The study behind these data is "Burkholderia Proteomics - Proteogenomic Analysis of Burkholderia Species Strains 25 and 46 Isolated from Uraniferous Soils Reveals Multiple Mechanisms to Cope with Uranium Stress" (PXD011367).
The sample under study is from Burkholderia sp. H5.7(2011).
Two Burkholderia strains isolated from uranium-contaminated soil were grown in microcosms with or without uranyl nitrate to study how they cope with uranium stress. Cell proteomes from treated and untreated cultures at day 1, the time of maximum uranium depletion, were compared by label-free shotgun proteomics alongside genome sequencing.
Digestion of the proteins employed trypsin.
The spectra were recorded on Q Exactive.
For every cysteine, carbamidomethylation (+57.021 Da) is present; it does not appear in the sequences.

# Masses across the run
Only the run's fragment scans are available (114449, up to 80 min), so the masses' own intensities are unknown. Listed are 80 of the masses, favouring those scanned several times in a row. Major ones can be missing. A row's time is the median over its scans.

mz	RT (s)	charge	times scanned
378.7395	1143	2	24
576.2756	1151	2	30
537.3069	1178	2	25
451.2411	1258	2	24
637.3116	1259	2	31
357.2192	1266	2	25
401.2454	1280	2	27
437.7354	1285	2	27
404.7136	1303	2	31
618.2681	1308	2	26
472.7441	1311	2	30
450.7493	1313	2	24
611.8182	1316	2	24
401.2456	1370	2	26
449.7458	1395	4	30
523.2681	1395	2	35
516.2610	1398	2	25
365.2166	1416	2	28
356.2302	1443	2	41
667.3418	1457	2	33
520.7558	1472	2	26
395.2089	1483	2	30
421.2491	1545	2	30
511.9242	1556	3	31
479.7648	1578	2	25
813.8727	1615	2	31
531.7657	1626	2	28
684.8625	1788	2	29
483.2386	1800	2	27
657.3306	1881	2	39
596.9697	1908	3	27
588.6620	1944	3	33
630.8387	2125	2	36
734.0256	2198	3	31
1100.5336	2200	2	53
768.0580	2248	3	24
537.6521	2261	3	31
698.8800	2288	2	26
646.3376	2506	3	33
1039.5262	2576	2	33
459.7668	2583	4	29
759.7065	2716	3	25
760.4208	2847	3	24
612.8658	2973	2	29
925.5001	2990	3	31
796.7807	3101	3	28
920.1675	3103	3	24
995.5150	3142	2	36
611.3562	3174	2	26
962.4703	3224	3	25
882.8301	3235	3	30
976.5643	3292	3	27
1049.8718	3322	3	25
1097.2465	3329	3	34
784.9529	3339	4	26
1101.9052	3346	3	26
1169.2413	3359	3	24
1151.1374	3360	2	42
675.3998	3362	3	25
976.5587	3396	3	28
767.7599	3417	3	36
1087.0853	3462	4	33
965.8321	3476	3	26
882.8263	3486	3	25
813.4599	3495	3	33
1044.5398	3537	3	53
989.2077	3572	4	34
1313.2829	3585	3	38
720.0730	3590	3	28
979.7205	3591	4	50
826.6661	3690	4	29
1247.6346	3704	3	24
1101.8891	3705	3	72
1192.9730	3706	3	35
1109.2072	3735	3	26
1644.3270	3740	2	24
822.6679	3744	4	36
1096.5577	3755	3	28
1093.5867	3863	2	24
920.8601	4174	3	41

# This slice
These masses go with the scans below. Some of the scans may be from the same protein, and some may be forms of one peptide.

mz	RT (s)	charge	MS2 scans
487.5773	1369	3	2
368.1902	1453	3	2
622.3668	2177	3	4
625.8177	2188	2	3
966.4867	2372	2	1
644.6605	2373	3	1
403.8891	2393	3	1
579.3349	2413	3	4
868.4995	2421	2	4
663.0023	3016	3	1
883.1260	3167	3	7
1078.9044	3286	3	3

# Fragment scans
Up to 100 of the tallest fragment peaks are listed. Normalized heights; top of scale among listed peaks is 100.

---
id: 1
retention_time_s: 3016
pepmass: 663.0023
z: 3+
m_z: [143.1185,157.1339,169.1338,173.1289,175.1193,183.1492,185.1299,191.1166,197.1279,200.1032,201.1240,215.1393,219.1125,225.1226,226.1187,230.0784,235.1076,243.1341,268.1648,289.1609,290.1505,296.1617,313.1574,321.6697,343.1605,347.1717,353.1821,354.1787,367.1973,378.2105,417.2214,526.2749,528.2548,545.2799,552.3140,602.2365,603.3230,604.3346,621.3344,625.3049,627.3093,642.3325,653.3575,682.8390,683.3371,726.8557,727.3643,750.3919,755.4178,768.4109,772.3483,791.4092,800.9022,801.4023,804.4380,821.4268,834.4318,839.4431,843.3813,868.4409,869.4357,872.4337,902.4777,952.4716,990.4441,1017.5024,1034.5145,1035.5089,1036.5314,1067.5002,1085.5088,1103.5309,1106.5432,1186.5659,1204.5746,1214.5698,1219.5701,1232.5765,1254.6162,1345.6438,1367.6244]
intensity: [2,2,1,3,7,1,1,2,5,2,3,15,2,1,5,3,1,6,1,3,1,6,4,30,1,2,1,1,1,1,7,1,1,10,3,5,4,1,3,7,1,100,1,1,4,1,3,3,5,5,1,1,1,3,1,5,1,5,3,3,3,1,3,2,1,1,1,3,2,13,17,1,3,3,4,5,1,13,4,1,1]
Leading candidate: ELAGIHFAMDFLPQQNR
Confidence in the match: 99%
Marked peaks:
- 157.13: int LA-CO
- 175.12: y1
- 185.13: int LA
- 191.12: int FA-CO
- 215.14: a2
- 219.11: int FA
- 225.12: b2-H2O
- 226.12: int PQ
- 243.13: b2
- 289.16: y2
- 296.16: b3-H2O
- 313.16: y5-NH3²⁺
- 321.67: y5²⁺
- 353.18: b4-H2O
- 354.18: int PQQ
- 378.21: y6²⁺
- 417.22: y3
- 528.25: y4-NH3
- 545.28: y4
- 603.32: b6-H2O
- 621.33: b6
- 625.30: y5-NH3
- 642.33: y5
- 750.39: b7-H2O
- 755.42: y6
- 768.41: b7
- 821.43: b8-H2O
- 839.44: b8
- 902.48: y7
- 952.47: b9-H2O
- 1017.50: y8
- 1067.50: b10-H2O
- 1085.51: b10
- 1204.57: a11
- 1214.57: b11-H2O
- 1232.58: b11
- 1345.64: b12

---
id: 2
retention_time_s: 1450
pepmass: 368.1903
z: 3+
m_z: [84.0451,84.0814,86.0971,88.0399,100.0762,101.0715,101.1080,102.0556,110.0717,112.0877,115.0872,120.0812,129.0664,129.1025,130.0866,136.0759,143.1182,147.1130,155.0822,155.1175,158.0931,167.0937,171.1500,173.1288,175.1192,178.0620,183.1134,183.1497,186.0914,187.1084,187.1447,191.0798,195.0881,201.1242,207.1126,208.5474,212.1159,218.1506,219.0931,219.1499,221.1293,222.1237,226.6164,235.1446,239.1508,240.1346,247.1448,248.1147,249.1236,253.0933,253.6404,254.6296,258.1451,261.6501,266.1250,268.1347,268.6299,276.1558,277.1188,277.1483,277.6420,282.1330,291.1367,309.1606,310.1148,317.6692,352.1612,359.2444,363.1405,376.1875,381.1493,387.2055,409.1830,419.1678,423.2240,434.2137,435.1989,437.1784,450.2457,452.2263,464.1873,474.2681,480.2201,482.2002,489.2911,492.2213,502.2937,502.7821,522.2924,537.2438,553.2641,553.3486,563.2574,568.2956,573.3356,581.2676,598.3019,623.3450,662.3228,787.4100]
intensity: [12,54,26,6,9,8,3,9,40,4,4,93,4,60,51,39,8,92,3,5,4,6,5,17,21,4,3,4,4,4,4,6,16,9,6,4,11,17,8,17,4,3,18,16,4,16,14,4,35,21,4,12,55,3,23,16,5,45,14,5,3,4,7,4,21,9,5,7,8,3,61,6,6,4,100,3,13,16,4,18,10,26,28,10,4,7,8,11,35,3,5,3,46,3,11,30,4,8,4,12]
Leading candidate: AGHDVTVFEK
Confidence in the match: 99%
Marked peaks:
- 84.05: imm. E-H2O
- 84.08: imm. K-NH3
- 88.04: imm. D
- 101.07: a2
- 101.11: imm. K
- 102.06: imm. E
- 110.07: imm. H
- 120.08: imm. F
- 129.07: b2
- 129.10: y1-H2O
- 130.09: y1-NH3
- 147.11: y1
- 167.09: int GH-CO
- 173.13: int VT-CO
- 183.11: int VT-H2O
- 191.08: b4²⁺
- 195.09: int GH
- 201.12: int VT
- 212.12: y3²⁺
- 219.15: int VF-CO
- 247.14: int VF
- 248.11: b3-H2O
- 249.12: int FE-CO
- 253.09: int HD
- 258.15: y2-H2O
- 261.65: y4²⁺
- 266.13: b3
- 276.16: y2
- 277.12: int FE
- 282.13: b6-H2O²⁺
- 291.14: b6²⁺
- 310.11: int GHD
- 352.16: int HDV
- 363.14: b4-H2O
- 376.19: int VFE
- 381.15: b4
- 409.18: int GHDV
- 423.22: y3
- 452.23: a5
- 480.22: b5
- 522.29: y4
- 563.26: b6-H2O
- 581.27: b6
- 623.35: y5
- 662.32: b7-H2O

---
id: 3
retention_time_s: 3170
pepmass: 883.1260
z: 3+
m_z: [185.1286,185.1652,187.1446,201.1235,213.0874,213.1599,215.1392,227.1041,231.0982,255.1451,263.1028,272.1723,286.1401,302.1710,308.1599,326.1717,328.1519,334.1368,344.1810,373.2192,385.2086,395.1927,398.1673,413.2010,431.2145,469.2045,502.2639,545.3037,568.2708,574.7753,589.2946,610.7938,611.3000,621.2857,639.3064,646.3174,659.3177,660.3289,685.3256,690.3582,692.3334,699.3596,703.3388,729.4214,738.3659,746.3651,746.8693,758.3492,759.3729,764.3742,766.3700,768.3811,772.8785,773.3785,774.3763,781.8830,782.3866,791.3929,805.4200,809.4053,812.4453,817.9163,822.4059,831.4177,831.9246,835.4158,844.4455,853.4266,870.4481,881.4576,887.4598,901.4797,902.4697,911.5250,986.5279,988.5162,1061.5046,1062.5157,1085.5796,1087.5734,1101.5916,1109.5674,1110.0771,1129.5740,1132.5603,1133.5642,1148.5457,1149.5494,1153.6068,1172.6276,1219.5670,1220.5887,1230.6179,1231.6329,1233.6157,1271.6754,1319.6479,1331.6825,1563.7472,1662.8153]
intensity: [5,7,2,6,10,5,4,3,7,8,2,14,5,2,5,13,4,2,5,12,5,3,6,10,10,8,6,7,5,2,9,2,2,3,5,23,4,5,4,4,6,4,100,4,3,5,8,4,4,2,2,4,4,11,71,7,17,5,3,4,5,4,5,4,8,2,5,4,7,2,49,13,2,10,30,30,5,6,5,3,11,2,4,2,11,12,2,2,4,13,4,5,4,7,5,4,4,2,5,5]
Leading candidate: ETISPAMLKEEFDAVVIAGGSETPR
Confidence in the match: 90%
Marked peaks:
- 185.13: int IA
- 185.17: int VI-CO
- 187.14: int TI-CO
- 201.12: int IS
- 213.09: b2-H2O
- 213.16: int VI
- 215.14: int TI
- 231.10: b2
- 255.15: y2-NH3
- 263.10: int FD
- 272.17: y2
- 286.14: int DAV
- 302.17: int TIS
- 326.17: b3-H2O
- 328.15: int ETP
- 344.18: b3
- 373.22: y3
- 385.21: int DAVV
- 413.20: b4-H2O
- 431.21: b4
- 502.26: y4
- 589.29: y5
- 646.32: y6
- 685.33: y7-H2O
- 703.34: y7
- 774.38: y8
- 781.88: b14²⁺
- 822.41: b15-H2O²⁺
- 831.42: b15²⁺
- 887.46: y9
- 986.53: y10

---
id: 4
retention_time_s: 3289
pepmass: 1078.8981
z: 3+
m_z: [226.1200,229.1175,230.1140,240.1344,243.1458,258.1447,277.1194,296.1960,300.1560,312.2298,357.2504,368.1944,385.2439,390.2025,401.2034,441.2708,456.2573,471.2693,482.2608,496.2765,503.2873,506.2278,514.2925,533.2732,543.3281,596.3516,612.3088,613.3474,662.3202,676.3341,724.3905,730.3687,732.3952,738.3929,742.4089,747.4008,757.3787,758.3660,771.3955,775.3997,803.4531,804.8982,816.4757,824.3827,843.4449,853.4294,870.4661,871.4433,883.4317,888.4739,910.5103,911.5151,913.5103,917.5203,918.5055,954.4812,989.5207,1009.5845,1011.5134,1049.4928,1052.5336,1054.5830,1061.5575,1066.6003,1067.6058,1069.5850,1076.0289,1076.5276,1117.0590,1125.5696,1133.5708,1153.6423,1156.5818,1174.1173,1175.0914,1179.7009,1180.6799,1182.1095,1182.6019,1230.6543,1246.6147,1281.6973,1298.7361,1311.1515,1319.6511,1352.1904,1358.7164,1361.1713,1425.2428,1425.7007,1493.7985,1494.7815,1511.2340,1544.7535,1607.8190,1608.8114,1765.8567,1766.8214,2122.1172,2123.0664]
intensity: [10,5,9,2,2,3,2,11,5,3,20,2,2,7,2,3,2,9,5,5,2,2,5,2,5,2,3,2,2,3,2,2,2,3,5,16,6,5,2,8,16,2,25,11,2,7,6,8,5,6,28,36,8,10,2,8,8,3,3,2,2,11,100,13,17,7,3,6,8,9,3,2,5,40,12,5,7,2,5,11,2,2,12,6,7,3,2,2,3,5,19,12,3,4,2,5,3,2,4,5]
Leading candidate: GVTQFELLPQPPEEENKPLVWPYWPIK
Confidence in the match: 99%
Marked peaks:
- 240.13: b3-H2O
- 258.14: b3
- 357.25: y3
- 368.19: b4-H2O
- 390.20: int FEL
- 503.29: int FELL
- 506.23: int TQFE
- 533.27: b5
- 543.33: y4
- 662.32: b6
- 747.40: a7
- 757.38: b7-H2O
- 758.37: b7-NH3
- 775.40: b7
- 803.45: y6
- 870.47: b8-H2O
- 871.44: b8-NH3
- 888.47: b8
- 989.52: y7
- 1052.53: y17-H2O²⁺
- 1061.56: y17²⁺
- 1117.06: y18-NH3²⁺
- 1125.57: y18²⁺
- 1174.12: y19²⁺
- 1230.65: y20²⁺
- 1281.70: y10-NH3
- 1298.74: y10
- 1425.24: y23²⁺
- 2122.12: y17
Probable second peptide in the scan: ITVVEVEEIVENGTLDPDQVHTPGIFVQR (3+), giving y7 816.48, y8 917.52, y9 1054.58, y10 1153.64, y13 1493.80, y14 1608.81, y19 2123.07

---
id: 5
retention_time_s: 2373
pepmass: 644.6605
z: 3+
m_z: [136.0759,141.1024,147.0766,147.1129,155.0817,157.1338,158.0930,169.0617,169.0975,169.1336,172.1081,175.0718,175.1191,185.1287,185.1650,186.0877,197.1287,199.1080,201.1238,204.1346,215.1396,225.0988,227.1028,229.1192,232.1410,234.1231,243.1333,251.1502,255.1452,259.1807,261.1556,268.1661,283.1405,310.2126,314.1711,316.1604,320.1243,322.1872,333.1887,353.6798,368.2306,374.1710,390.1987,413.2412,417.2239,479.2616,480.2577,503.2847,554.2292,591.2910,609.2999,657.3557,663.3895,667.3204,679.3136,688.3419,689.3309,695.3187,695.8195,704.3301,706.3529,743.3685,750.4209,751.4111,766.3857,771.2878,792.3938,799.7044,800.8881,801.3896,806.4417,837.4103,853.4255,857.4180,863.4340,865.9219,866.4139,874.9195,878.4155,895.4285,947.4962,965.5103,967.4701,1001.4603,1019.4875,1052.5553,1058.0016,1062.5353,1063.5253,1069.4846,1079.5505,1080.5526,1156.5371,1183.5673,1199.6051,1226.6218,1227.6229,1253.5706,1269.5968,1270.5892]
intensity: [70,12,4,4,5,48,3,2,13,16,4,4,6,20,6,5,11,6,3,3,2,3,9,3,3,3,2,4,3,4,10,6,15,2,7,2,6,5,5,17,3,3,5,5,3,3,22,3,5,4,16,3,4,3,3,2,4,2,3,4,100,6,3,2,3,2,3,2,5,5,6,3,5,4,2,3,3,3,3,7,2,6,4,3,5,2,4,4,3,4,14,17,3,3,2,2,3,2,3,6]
Leading candidate: AIEVLHSTNNFPEFTGR
Confidence in the match: 99%
Marked peaks:
- 157.13: a2
- 158.09: y1-NH3
- 175.12: y1
- 185.13: b2
- 199.11: int PE-CO
- 201.12: int EV-CO
- 215.14: int IE-CO
- 225.10: int HS
- 227.10: int PE
- 229.12: int EV
- 232.14: y2
- 243.13: int IE
- 251.15: int LH
- 314.17: b3
- 316.16: y3-NH3
- 333.19: y3
- 353.68: y6²⁺
- 374.17: int FPE
- 413.24: b4
- 479.26: int EVLH
- 480.26: y4
- 591.29: y5-H2O
- 609.30: y5
- 663.39: b6
- 688.34: y6-H2O
- 689.33: y6-NH3
- 695.32: y12-NH3²⁺
- 695.82: y12-NH3²⁺ isotope
- 706.35: y6
- 750.42: b7
- 801.39: y14-NH3²⁺
- 853.43: y7
- 865.92: y15-NH3²⁺
- 947.50: b9-H2O
- 965.51: b9
- 967.47: y8
- 1062.54: b10-NH3
- 1079.55: b10
- 1080.55: b10 isotope
- 1226.62: b11
- 1227.62: b11 isotope
- 1269.60: y11

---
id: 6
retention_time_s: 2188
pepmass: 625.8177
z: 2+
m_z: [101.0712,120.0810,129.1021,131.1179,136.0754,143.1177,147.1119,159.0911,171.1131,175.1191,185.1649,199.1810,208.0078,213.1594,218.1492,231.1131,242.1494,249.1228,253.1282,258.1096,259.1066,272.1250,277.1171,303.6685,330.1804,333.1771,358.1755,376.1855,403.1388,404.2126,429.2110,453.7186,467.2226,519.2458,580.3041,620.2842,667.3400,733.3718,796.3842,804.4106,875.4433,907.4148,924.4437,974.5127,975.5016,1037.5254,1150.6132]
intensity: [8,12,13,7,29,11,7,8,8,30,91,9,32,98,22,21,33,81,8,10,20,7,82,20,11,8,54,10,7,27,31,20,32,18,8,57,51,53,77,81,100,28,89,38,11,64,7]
Leading candidate: EFVAALTDADAK
Confidence in the match: 99%
Marked peaks:
- 120.08: imm. F
- 129.10: y1-H2O
- 143.12: int VA-CO
- 147.11: y1
- 171.11: int VA
- 218.15: y2
- 242.15: int VAA
- 249.12: a2
- 258.11: int ADA
- 259.11: b2-H2O
- 277.12: b2
- 333.18: y3
- 358.18: b3-H2O
- 376.19: b3
- 404.21: y4
- 429.21: b4-H2O
- 620.28: y6
- 733.37: y7
- 804.41: y8
- 875.44: y9
- 974.51: y10

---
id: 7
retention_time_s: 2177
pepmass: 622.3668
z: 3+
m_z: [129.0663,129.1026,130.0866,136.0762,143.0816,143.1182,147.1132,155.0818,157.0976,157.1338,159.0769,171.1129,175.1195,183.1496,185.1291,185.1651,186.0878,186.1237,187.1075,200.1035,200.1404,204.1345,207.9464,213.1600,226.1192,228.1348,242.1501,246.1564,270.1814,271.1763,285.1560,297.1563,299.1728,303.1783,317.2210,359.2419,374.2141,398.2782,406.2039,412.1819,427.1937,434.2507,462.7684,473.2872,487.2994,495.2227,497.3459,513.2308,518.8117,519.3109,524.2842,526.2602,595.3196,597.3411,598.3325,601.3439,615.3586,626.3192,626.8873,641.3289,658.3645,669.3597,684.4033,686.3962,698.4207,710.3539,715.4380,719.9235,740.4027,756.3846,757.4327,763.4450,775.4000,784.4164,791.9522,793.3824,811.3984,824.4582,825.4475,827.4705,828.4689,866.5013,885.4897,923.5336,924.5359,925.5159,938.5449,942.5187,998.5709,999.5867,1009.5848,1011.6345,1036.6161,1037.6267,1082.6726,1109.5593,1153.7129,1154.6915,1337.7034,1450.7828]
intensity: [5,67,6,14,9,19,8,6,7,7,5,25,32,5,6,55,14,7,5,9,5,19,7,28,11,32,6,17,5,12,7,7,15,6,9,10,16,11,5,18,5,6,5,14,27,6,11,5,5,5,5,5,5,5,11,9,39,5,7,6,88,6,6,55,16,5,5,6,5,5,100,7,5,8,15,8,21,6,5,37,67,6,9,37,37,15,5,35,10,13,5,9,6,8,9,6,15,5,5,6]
Leading candidate: KVAVVGSGPAGLAAAQQLAR with an M+1 precursor
Confidence in the match: 99%
Marked peaks:
- 175.12: y1
- 226.12: int GPA
- 242.15: int AGL
- 246.16: y2
- 270.18: int VAV
- 359.24: y3
- 398.28: b4
- 462.77: y9-NH3²⁺
- 487.30: y4
- 497.35: b5
- 518.81: b12²⁺
- 519.31: b12²⁺ isotope
- 598.33: y5-NH3
- 615.36: y5
- 686.40: y6
- 698.42: b8
- 740.40: y7-NH3
- 757.43: y7
- 828.47: y8
- 923.53: b11
- 924.54: y9-NH3
- 998.57: y10
- 1036.62: b12
- 1037.63: b12 isotope

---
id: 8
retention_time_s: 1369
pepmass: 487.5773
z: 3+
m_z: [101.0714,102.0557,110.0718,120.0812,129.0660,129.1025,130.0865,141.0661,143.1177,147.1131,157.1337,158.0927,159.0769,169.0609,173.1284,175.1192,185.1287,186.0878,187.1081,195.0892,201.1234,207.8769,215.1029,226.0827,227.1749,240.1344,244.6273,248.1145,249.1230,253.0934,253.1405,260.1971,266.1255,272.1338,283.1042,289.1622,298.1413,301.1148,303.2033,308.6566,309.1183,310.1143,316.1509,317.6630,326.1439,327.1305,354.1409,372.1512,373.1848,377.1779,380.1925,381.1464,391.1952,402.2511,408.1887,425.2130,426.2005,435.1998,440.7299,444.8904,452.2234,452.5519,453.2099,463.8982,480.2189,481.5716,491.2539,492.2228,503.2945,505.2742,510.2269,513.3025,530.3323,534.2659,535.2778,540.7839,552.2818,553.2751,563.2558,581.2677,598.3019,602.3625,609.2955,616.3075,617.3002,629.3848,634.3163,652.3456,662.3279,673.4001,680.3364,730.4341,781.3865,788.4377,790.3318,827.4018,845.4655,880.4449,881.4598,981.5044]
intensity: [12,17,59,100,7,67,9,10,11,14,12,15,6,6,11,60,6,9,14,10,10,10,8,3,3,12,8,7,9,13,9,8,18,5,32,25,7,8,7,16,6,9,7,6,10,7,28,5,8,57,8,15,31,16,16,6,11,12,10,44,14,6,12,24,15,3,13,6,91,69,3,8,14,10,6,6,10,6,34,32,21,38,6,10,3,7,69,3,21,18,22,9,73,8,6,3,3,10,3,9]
Relative to scan 2, the neutral mass is about 358.16 Da heavier. Shared peaks include that scan's b2, b3, b5 and b6. Shifted by that mass, divided by the ion's charge: that scan's y1 to 505.27 (y4 here), y2 to 634.32 (y5 here), y3 to 781.39 (y6 here), y3²⁺ to 391.20 (y6²⁺ here), y4 to 880.44 (y7 here).
Leading candidate: AGHDVTVFEKSDR
Confidence in the match: 99%
Marked peaks:
- 101.07: a2
- 102.06: imm. E
- 110.07: imm. H
- 120.08: imm. F
- 129.07: b2
- 158.09: y1-NH3
- 173.13: int VT-CO
- 175.12: y1
- 187.11: int DV-CO
- 195.09: int GH
- 201.12: int VT
- 215.10: int DV
- 244.63: y4-NH3²⁺
- 248.11: b3-H2O
- 253.09: int HD
- 253.14: y4²⁺
- 266.13: b3
- 272.13: y2-H2O
- 298.14: int DVT-H2O
- 308.66: y5-H2O²⁺
- 310.11: int GHD
- 316.15: int DVT
- 317.66: y5²⁺
- 377.18: y3
- 391.20: y6²⁺
- 440.73: y7²⁺
- 444.89: y11³⁺
- 452.22: a5
- 453.21: int HDVT
- 463.90: y12³⁺
- 480.22: b5
- 481.57: precursor-H2O³⁺
- 491.25: y8²⁺
- 505.27: y4
- 534.27: b10-NH3²⁺
- 540.78: y9²⁺
- 553.28: a6
- 563.26: b6-H2O
- 581.27: b6
- 598.30: y10²⁺
- 616.31: y5-H2O
- 634.32: y5
- 652.35: a7
- 662.33: b7-H2O
- 680.34: b7
- 781.39: y6
- 827.40: b8
- 880.44: y7
- 981.50: y8

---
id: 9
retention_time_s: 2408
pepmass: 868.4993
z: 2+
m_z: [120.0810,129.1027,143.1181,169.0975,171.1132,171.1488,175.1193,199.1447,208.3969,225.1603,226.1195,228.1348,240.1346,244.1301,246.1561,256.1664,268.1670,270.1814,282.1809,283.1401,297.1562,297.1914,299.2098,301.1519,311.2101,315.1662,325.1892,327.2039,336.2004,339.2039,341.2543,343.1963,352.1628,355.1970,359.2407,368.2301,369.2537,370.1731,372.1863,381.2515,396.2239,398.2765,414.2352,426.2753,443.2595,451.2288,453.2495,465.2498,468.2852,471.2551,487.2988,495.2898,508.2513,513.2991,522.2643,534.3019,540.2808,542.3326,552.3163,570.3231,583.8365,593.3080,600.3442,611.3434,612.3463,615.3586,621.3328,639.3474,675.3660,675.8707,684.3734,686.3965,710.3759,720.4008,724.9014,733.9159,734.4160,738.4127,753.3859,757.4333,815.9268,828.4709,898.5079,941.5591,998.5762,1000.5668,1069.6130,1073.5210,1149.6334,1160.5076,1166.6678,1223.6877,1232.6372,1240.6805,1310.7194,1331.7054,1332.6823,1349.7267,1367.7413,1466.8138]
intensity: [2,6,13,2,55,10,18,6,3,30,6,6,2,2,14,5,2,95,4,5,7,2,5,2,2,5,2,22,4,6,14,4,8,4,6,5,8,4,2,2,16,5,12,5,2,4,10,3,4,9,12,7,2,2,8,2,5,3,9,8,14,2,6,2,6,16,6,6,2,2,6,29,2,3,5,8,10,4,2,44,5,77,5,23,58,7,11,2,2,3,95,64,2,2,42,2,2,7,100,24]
Leading candidate: VAVVGSGPAGLAAAQQLAR
Confidence in the match: 99%
Marked peaks:
- 143.12: a2
- 169.10: int PA
- 171.11: b2
- 171.15: int VV-CO
- 175.12: y1
- 199.14: int VV
- 226.12: int GPA
- 244.13: int VGS
- 246.16: y2
- 256.17: int VVG
- 270.18: b3
- 283.14: int GPAG
- 301.15: int VGSG
- 327.20: int AVVG
- 339.20: int PAGL
- 341.25: a4
- 343.20: int VVGS
- 359.24: y3
- 369.25: b4
- 398.28: a5
- 426.28: b5
- 487.30: y4
- 495.29: b6-H2O
- 513.30: b6
- 542.33: a7
- 552.32: b7-H2O
- 570.32: b7
- 583.84: y12²⁺
- 612.35: y13²⁺
- 615.36: y5
- 675.37: y15-H2O²⁺
- 675.87: y15-H2O²⁺ isotope
- 684.37: y15²⁺
- 686.40: y6
- 720.40: b9-H2O
- 724.90: y16-H2O²⁺
- 733.92: y16²⁺
- 734.42: y16²⁺ isotope
- 738.41: b9
- 757.43: y7
- 828.47: y8
- 941.56: y9
- 998.58: y10
- 1069.61: y11
- 1149.63: y12-NH3
- 1166.67: y12
- 1223.69: y13
- 1310.72: y14
- 1349.73: y15-H2O
- 1367.74: y15
- 1466.81: y16

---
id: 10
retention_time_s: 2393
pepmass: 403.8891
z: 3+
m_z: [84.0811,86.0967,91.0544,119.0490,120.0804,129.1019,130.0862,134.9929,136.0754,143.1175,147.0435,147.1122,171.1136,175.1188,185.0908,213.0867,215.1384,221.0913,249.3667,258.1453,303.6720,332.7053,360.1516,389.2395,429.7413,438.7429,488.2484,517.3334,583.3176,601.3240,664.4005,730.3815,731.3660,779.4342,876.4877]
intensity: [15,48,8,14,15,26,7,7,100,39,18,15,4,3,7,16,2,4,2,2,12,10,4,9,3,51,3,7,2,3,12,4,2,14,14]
Leading candidate: YGIPDFKLEK
Confidence in the match: 99%
Marked peaks:
- 84.08: imm. K-NH3
- 86.10: imm. L/I
- 120.08: imm. F
- 129.10: y1-H2O
- 130.09: y1-NH3
- 136.08: imm. Y
- 143.12: int GI-CO
- 147.11: y1
- 171.11: int GI
- 185.09: int PD-CO
- 213.09: int PD
- 221.09: b2
- 258.15: y2-H2O
- 332.71: y5²⁺
- 360.15: int PDF
- 389.24: y3
- 429.74: y7-H2O²⁺
- 438.74: y7²⁺
- 488.25: int PDFK
- 517.33: y4
- 664.40: y5
- 779.43: y6
- 876.49: y7

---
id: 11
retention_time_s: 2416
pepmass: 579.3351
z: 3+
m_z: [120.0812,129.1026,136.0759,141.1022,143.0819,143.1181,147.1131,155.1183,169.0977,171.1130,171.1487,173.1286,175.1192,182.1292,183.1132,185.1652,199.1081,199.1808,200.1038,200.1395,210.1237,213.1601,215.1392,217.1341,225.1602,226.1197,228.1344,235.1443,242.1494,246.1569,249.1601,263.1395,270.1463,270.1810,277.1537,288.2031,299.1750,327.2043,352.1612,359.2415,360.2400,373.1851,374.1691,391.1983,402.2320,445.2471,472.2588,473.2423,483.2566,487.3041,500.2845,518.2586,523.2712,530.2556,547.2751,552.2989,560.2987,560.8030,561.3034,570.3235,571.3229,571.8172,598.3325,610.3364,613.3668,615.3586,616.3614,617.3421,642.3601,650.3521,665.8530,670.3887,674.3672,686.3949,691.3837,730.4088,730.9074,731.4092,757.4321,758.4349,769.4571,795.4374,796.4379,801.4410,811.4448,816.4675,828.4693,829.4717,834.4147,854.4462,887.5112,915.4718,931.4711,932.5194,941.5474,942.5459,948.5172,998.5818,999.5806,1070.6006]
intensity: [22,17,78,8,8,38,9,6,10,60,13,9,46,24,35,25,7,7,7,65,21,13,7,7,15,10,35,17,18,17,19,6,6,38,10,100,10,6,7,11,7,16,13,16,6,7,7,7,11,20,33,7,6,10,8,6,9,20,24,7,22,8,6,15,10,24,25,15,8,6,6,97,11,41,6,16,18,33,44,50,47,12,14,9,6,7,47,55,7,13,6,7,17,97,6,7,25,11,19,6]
Same neutral mass as scan 9, in a different charge state and at about the same time. Shared peaks include scan 9's y3, y4, y5, y6, y7, y8, y9 and y10.
Leading candidate: VAVVGSGPAGLAAAQQLAR
Confidence in the match: 99%
Marked peaks:
- 143.12: a2
- 171.11: b2
- 175.12: y1
- 226.12: int GPA
- 242.15: int AGL
- 246.16: y2
- 270.18: b3
- 327.20: int AVVG
- 359.24: y3
- 487.30: y4
- 570.32: b7
- 598.33: y5-NH3
- 615.36: y5
- 686.39: y6
- 757.43: y7
- 795.44: b10
- 811.44: y8-NH3
- 828.47: y8
- 941.55: y9
- 942.55: y9 isotope
- 998.58: y10

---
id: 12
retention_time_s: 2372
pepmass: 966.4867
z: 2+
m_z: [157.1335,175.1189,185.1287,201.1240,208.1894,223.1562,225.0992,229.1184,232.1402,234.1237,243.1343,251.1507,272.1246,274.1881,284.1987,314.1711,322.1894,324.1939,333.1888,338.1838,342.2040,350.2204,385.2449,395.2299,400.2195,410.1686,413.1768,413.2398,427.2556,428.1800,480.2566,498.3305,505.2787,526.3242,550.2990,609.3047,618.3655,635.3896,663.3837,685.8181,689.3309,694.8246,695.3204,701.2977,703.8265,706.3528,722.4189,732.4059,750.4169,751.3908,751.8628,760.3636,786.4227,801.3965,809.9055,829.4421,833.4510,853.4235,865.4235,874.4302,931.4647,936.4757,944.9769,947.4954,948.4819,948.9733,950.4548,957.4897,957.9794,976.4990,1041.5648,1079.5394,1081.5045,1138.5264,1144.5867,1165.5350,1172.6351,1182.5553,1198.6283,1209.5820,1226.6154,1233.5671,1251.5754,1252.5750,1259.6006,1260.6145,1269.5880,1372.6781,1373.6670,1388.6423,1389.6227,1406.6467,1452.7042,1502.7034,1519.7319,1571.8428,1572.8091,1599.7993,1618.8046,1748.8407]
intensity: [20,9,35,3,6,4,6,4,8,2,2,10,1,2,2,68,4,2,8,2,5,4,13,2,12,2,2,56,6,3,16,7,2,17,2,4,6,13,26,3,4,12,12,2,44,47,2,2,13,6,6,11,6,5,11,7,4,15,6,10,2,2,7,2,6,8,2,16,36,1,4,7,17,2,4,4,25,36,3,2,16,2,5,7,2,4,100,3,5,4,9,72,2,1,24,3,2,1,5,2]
The same neutral mass as scan 5, at another charge and at about the same time. Recurring here: that scan's y1, y2, y3, y4, y5, y6, y7 and y11.
Leading candidate: AIEVLHSTNNFPEFTGR
Confidence in the match: 99%
Marked peaks:
- 157.13: a2
- 175.12: y1
- 185.13: b2
- 201.12: int EV-CO
- 223.16: int LH-CO
- 225.10: int HS
- 229.12: int EV
- 232.14: y2
- 243.13: int IE
- 251.15: int LH
- 314.17: b3
- 324.19: int IEV-H2O
- 333.19: y3
- 338.18: int LHS
- 342.20: int IEV
- 350.22: int VLH
- 385.24: a4
- 395.23: b4-H2O
- 413.24: b4
- 480.26: y4
- 498.33: a5
- 526.32: b5
- 609.30: y5
- 635.39: a6
- 663.38: b6
- 689.33: y6-NH3
- 694.82: y12-H2O²⁺
- 695.32: y12-NH3²⁺
- 703.83: y12²⁺
- 706.35: y6
- 722.42: a7
- 732.41: b7-H2O
- 750.42: b7
- 751.86: y13-NH3²⁺
- 760.36: y13²⁺
- 801.40: y14-NH3²⁺
- 809.91: y14²⁺
- 833.45: b8-H2O
- 853.42: y7
- 865.42: y15-H2O²⁺
- 874.43: y15²⁺
- 947.50: b9-H2O
- 948.48: b9-NH3
- 957.98: precursor-NH3²⁺
- 1079.54: b10
- 1081.50: y9
- 1165.54: y10-NH3
- 1182.56: y10
- 1198.63: a11
- 1209.58: b11-NH3
- 1226.62: b11
- 1251.58: y11-H2O
- 1269.59: y11
- 1388.64: y12-H2O
- 1389.62: y12-NH3
- 1406.65: y12
- 1452.70: b13
- 1502.70: y13-NH3
- 1519.73: y13
- 1618.80: y14

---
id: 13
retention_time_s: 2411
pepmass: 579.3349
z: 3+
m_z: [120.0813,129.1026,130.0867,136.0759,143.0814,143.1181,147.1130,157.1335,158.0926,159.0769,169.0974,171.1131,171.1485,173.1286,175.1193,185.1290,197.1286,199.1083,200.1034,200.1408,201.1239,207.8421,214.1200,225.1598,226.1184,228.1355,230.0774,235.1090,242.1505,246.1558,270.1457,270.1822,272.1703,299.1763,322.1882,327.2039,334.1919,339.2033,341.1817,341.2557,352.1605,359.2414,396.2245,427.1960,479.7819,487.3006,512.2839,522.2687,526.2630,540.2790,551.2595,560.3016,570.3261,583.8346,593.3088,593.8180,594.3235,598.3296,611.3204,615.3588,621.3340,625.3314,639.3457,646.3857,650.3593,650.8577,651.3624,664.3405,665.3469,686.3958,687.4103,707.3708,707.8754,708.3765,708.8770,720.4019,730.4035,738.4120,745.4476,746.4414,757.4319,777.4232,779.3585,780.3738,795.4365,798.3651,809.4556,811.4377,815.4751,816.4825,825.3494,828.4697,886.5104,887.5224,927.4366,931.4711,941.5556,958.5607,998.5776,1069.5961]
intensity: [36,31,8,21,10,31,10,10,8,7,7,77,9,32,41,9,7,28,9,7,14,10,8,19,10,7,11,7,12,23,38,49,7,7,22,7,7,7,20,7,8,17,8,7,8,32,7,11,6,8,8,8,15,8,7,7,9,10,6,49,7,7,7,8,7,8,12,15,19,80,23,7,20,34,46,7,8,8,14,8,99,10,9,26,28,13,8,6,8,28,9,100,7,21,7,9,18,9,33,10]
The same precursor as scan 11 and at about the same time. The peaks in common include scan 11's y3, y4, y5, y6, y7, y8, y9 and y10.
Leading candidate: VAVVGSGPAGLAAAQQLAR
Confidence in the match: 99%
Marked peaks:
- 143.08: int AA
- 143.12: a2
- 157.13: int LA-CO
- 158.09: y1-NH3
- 169.10: int PA
- 171.11: b2
- 175.12: y1
- 185.13: int LA
- 200.10: int AQ
- 214.12: int AAA
- 226.12: int GPA
- 242.15: int QL
- 246.16: y2
- 270.18: b3
- 327.20: int AVVG
- 339.20: int PAGL
- 359.24: y3
- 487.30: y4
- 570.33: b7
- 583.83: y12²⁺
- 598.33: y5-NH3
- 615.36: y5
- 686.40: y6
- 720.40: b9-H2O
- 738.41: b9
- 757.43: y7
- 777.42: b10-H2O
- 795.44: b10
- 811.44: y8-NH3
- 828.47: y8
- 941.56: y9
- 998.58: y10

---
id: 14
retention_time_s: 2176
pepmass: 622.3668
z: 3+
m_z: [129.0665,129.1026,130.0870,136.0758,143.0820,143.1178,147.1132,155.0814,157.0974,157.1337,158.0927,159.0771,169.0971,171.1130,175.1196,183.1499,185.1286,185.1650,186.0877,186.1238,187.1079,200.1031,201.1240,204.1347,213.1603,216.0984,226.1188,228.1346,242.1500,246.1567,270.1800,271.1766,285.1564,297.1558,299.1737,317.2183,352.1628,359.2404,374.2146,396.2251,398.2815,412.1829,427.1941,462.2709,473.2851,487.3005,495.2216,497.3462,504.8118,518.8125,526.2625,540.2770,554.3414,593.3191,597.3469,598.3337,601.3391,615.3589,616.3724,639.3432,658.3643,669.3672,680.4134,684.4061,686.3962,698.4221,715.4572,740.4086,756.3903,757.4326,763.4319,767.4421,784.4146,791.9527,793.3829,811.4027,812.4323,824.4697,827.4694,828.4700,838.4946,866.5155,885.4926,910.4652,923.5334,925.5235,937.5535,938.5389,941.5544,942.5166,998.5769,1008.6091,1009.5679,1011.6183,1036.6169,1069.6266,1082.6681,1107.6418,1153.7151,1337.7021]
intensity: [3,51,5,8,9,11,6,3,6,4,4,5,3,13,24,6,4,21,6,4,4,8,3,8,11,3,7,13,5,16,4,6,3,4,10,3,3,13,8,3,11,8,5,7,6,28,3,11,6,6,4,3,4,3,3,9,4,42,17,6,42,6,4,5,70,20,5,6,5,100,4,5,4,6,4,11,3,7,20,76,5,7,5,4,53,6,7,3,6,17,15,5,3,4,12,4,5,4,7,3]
Leading candidate: KVAVVGSGPAGLAAAQQLAR with an M+1 precursor
Confidence in the match: 99%
Marked peaks:
- 129.07: int AG
- 129.10: int VG-CO
- 143.08: int AA
- 143.12: int VA-CO
- 155.08: int GP
- 157.10: int VG
- 157.13: int LA-CO
- 158.09: y1-NH3
- 169.10: int PA
- 171.11: int VA
- 175.12: y1
- 185.13: int LA
- 200.10: int AQ
- 226.12: int GPA
- 242.15: int QL
- 246.16: y2
- 270.18: int VAV
- 359.24: y3
- 398.28: b4
- 462.27: b11²⁺
- 487.30: y4
- 497.35: b5
- 518.81: b12²⁺
- 598.33: y5-NH3
- 615.36: y5
- 669.37: y6-NH3
- 680.41: b8-H2O
- 686.40: y6
- 698.42: b8
- 740.41: y7-NH3
- 757.43: y7
- 828.47: y8
- 866.52: b10
- 923.53: b11
- 941.55: y9
- 998.58: y10
- 1036.62: b12

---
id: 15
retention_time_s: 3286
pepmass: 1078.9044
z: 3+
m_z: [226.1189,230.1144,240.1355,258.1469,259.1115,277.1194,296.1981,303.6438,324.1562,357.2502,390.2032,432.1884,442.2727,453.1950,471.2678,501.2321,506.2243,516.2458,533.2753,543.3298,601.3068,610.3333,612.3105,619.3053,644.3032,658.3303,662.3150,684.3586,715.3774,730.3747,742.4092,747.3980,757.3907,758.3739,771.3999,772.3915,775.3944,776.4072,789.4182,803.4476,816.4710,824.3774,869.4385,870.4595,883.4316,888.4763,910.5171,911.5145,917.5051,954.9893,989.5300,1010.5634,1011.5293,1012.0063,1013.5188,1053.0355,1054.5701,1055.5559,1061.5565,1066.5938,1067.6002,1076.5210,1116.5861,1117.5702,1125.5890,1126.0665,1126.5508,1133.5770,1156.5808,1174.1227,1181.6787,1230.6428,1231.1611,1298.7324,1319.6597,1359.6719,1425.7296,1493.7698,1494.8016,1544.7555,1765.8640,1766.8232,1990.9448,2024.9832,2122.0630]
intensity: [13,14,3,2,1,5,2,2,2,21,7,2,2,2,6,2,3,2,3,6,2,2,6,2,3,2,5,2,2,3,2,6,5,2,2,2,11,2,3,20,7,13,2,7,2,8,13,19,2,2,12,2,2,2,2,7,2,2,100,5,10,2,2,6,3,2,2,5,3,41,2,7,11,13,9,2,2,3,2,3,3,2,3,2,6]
The same precursor as scan 4 and at about the same time. The peaks in common include scan 4's y4, y6, y7, y10, y17²⁺, y18²⁺, y19²⁺ and y20²⁺.
Leading candidate: GVTQFELLPQPPEEENKPLVWPYWPIK
Confidence in the match: 90%
Marked peaks:
- 226.12: int PQ
- 230.11: int TQ
- 240.14: b3-H2O
- 258.15: b3
- 277.12: int FE
- 324.16: int PPE
- 357.25: y3
- 390.20: int FEL
- 501.23: int EENK
- 506.22: int TQFE
- 516.25: b5-NH3
- 533.28: b5
- 543.33: y4
- 644.30: b6-H2O
- 662.32: b6
- 757.39: b7-H2O
- 758.37: b7-NH3
- 775.39: b7
- 803.45: y6
- 870.46: b8-H2O
- 888.48: b8
- 989.53: y7
- 1053.04: y17-NH3²⁺
- 1061.56: y17²⁺
- 1116.59: y18-H2O²⁺
- 1125.59: y18²⁺
- 1174.12: y19²⁺
- 1230.64: y20²⁺
- 1298.73: y10
- 2122.06: y17

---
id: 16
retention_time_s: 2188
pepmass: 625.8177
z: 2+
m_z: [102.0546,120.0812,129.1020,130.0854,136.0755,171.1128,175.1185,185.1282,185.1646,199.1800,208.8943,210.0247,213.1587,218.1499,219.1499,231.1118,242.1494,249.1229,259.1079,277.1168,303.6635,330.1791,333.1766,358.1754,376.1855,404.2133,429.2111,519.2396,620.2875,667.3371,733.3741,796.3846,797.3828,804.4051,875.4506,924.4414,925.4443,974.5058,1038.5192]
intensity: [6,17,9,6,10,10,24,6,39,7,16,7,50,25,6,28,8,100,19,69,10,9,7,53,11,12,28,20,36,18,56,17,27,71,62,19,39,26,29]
Same precursor as scan 6 and at about the same time. Shared peaks include scan 6's y2, y3, y4, y6, y7, y8, y9 and y10.
Leading candidate: EFVAALTDADAK
Confidence in the match: 99%
Marked peaks:
- 102.05: a1
- 120.08: imm. F
- 129.10: y1-H2O
- 130.09: y1-NH3
- 171.11: int VA
- 185.13: int AL
- 218.15: y2
- 242.15: int VAA
- 249.12: a2
- 259.11: b2-H2O
- 277.12: b2
- 333.18: y3
- 358.18: b3-H2O
- 376.19: b3
- 404.21: y4
- 429.21: b4-H2O
- 519.24: y5
- 620.29: y6
- 733.37: y7
- 804.41: y8
- 875.45: y9
- 974.51: y10

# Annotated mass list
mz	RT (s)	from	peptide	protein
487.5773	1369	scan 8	AGHDVTVFEKSDR	a variant or close relative of gltD
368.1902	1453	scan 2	AGHDVTVFEK	gltD
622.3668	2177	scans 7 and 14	KVAVVGSGPAGLAAAQQLAR with an M+1 precursor	gltD
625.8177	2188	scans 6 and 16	EFVAALTDADAK	gltD
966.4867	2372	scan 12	AIEVLHSTNNFPEFTGR	gltD
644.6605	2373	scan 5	AIEVLHSTNNFPEFTGR	gltD
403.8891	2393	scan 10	YGIPDFKLEK	gltD
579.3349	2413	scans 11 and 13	VAVVGSGPAGLAAAQQLAR	gltD
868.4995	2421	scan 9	VAVVGSGPAGLAAAQQLAR	gltD
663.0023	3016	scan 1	ELAGIHFAMDFLPQQNR	a variant or close relative of gltD
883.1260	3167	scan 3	ETISPAMLKEEFDAVVIAGGSETPR	a variant or close relative of gltD
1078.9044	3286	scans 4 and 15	GVTQFELLPQPPEEENKPLVWPYWPIK	a variant or close relative of gltD

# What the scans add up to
- Scans 1, 2, 3, 4, 5, 6, 7, 8, 9, 10, 11, 12, 13, 14, 15 and 16: 10 peptides of Glutamate synthase subunit beta (gltD, A0A107E150, Burkholderia cepacia) or of its close relatives.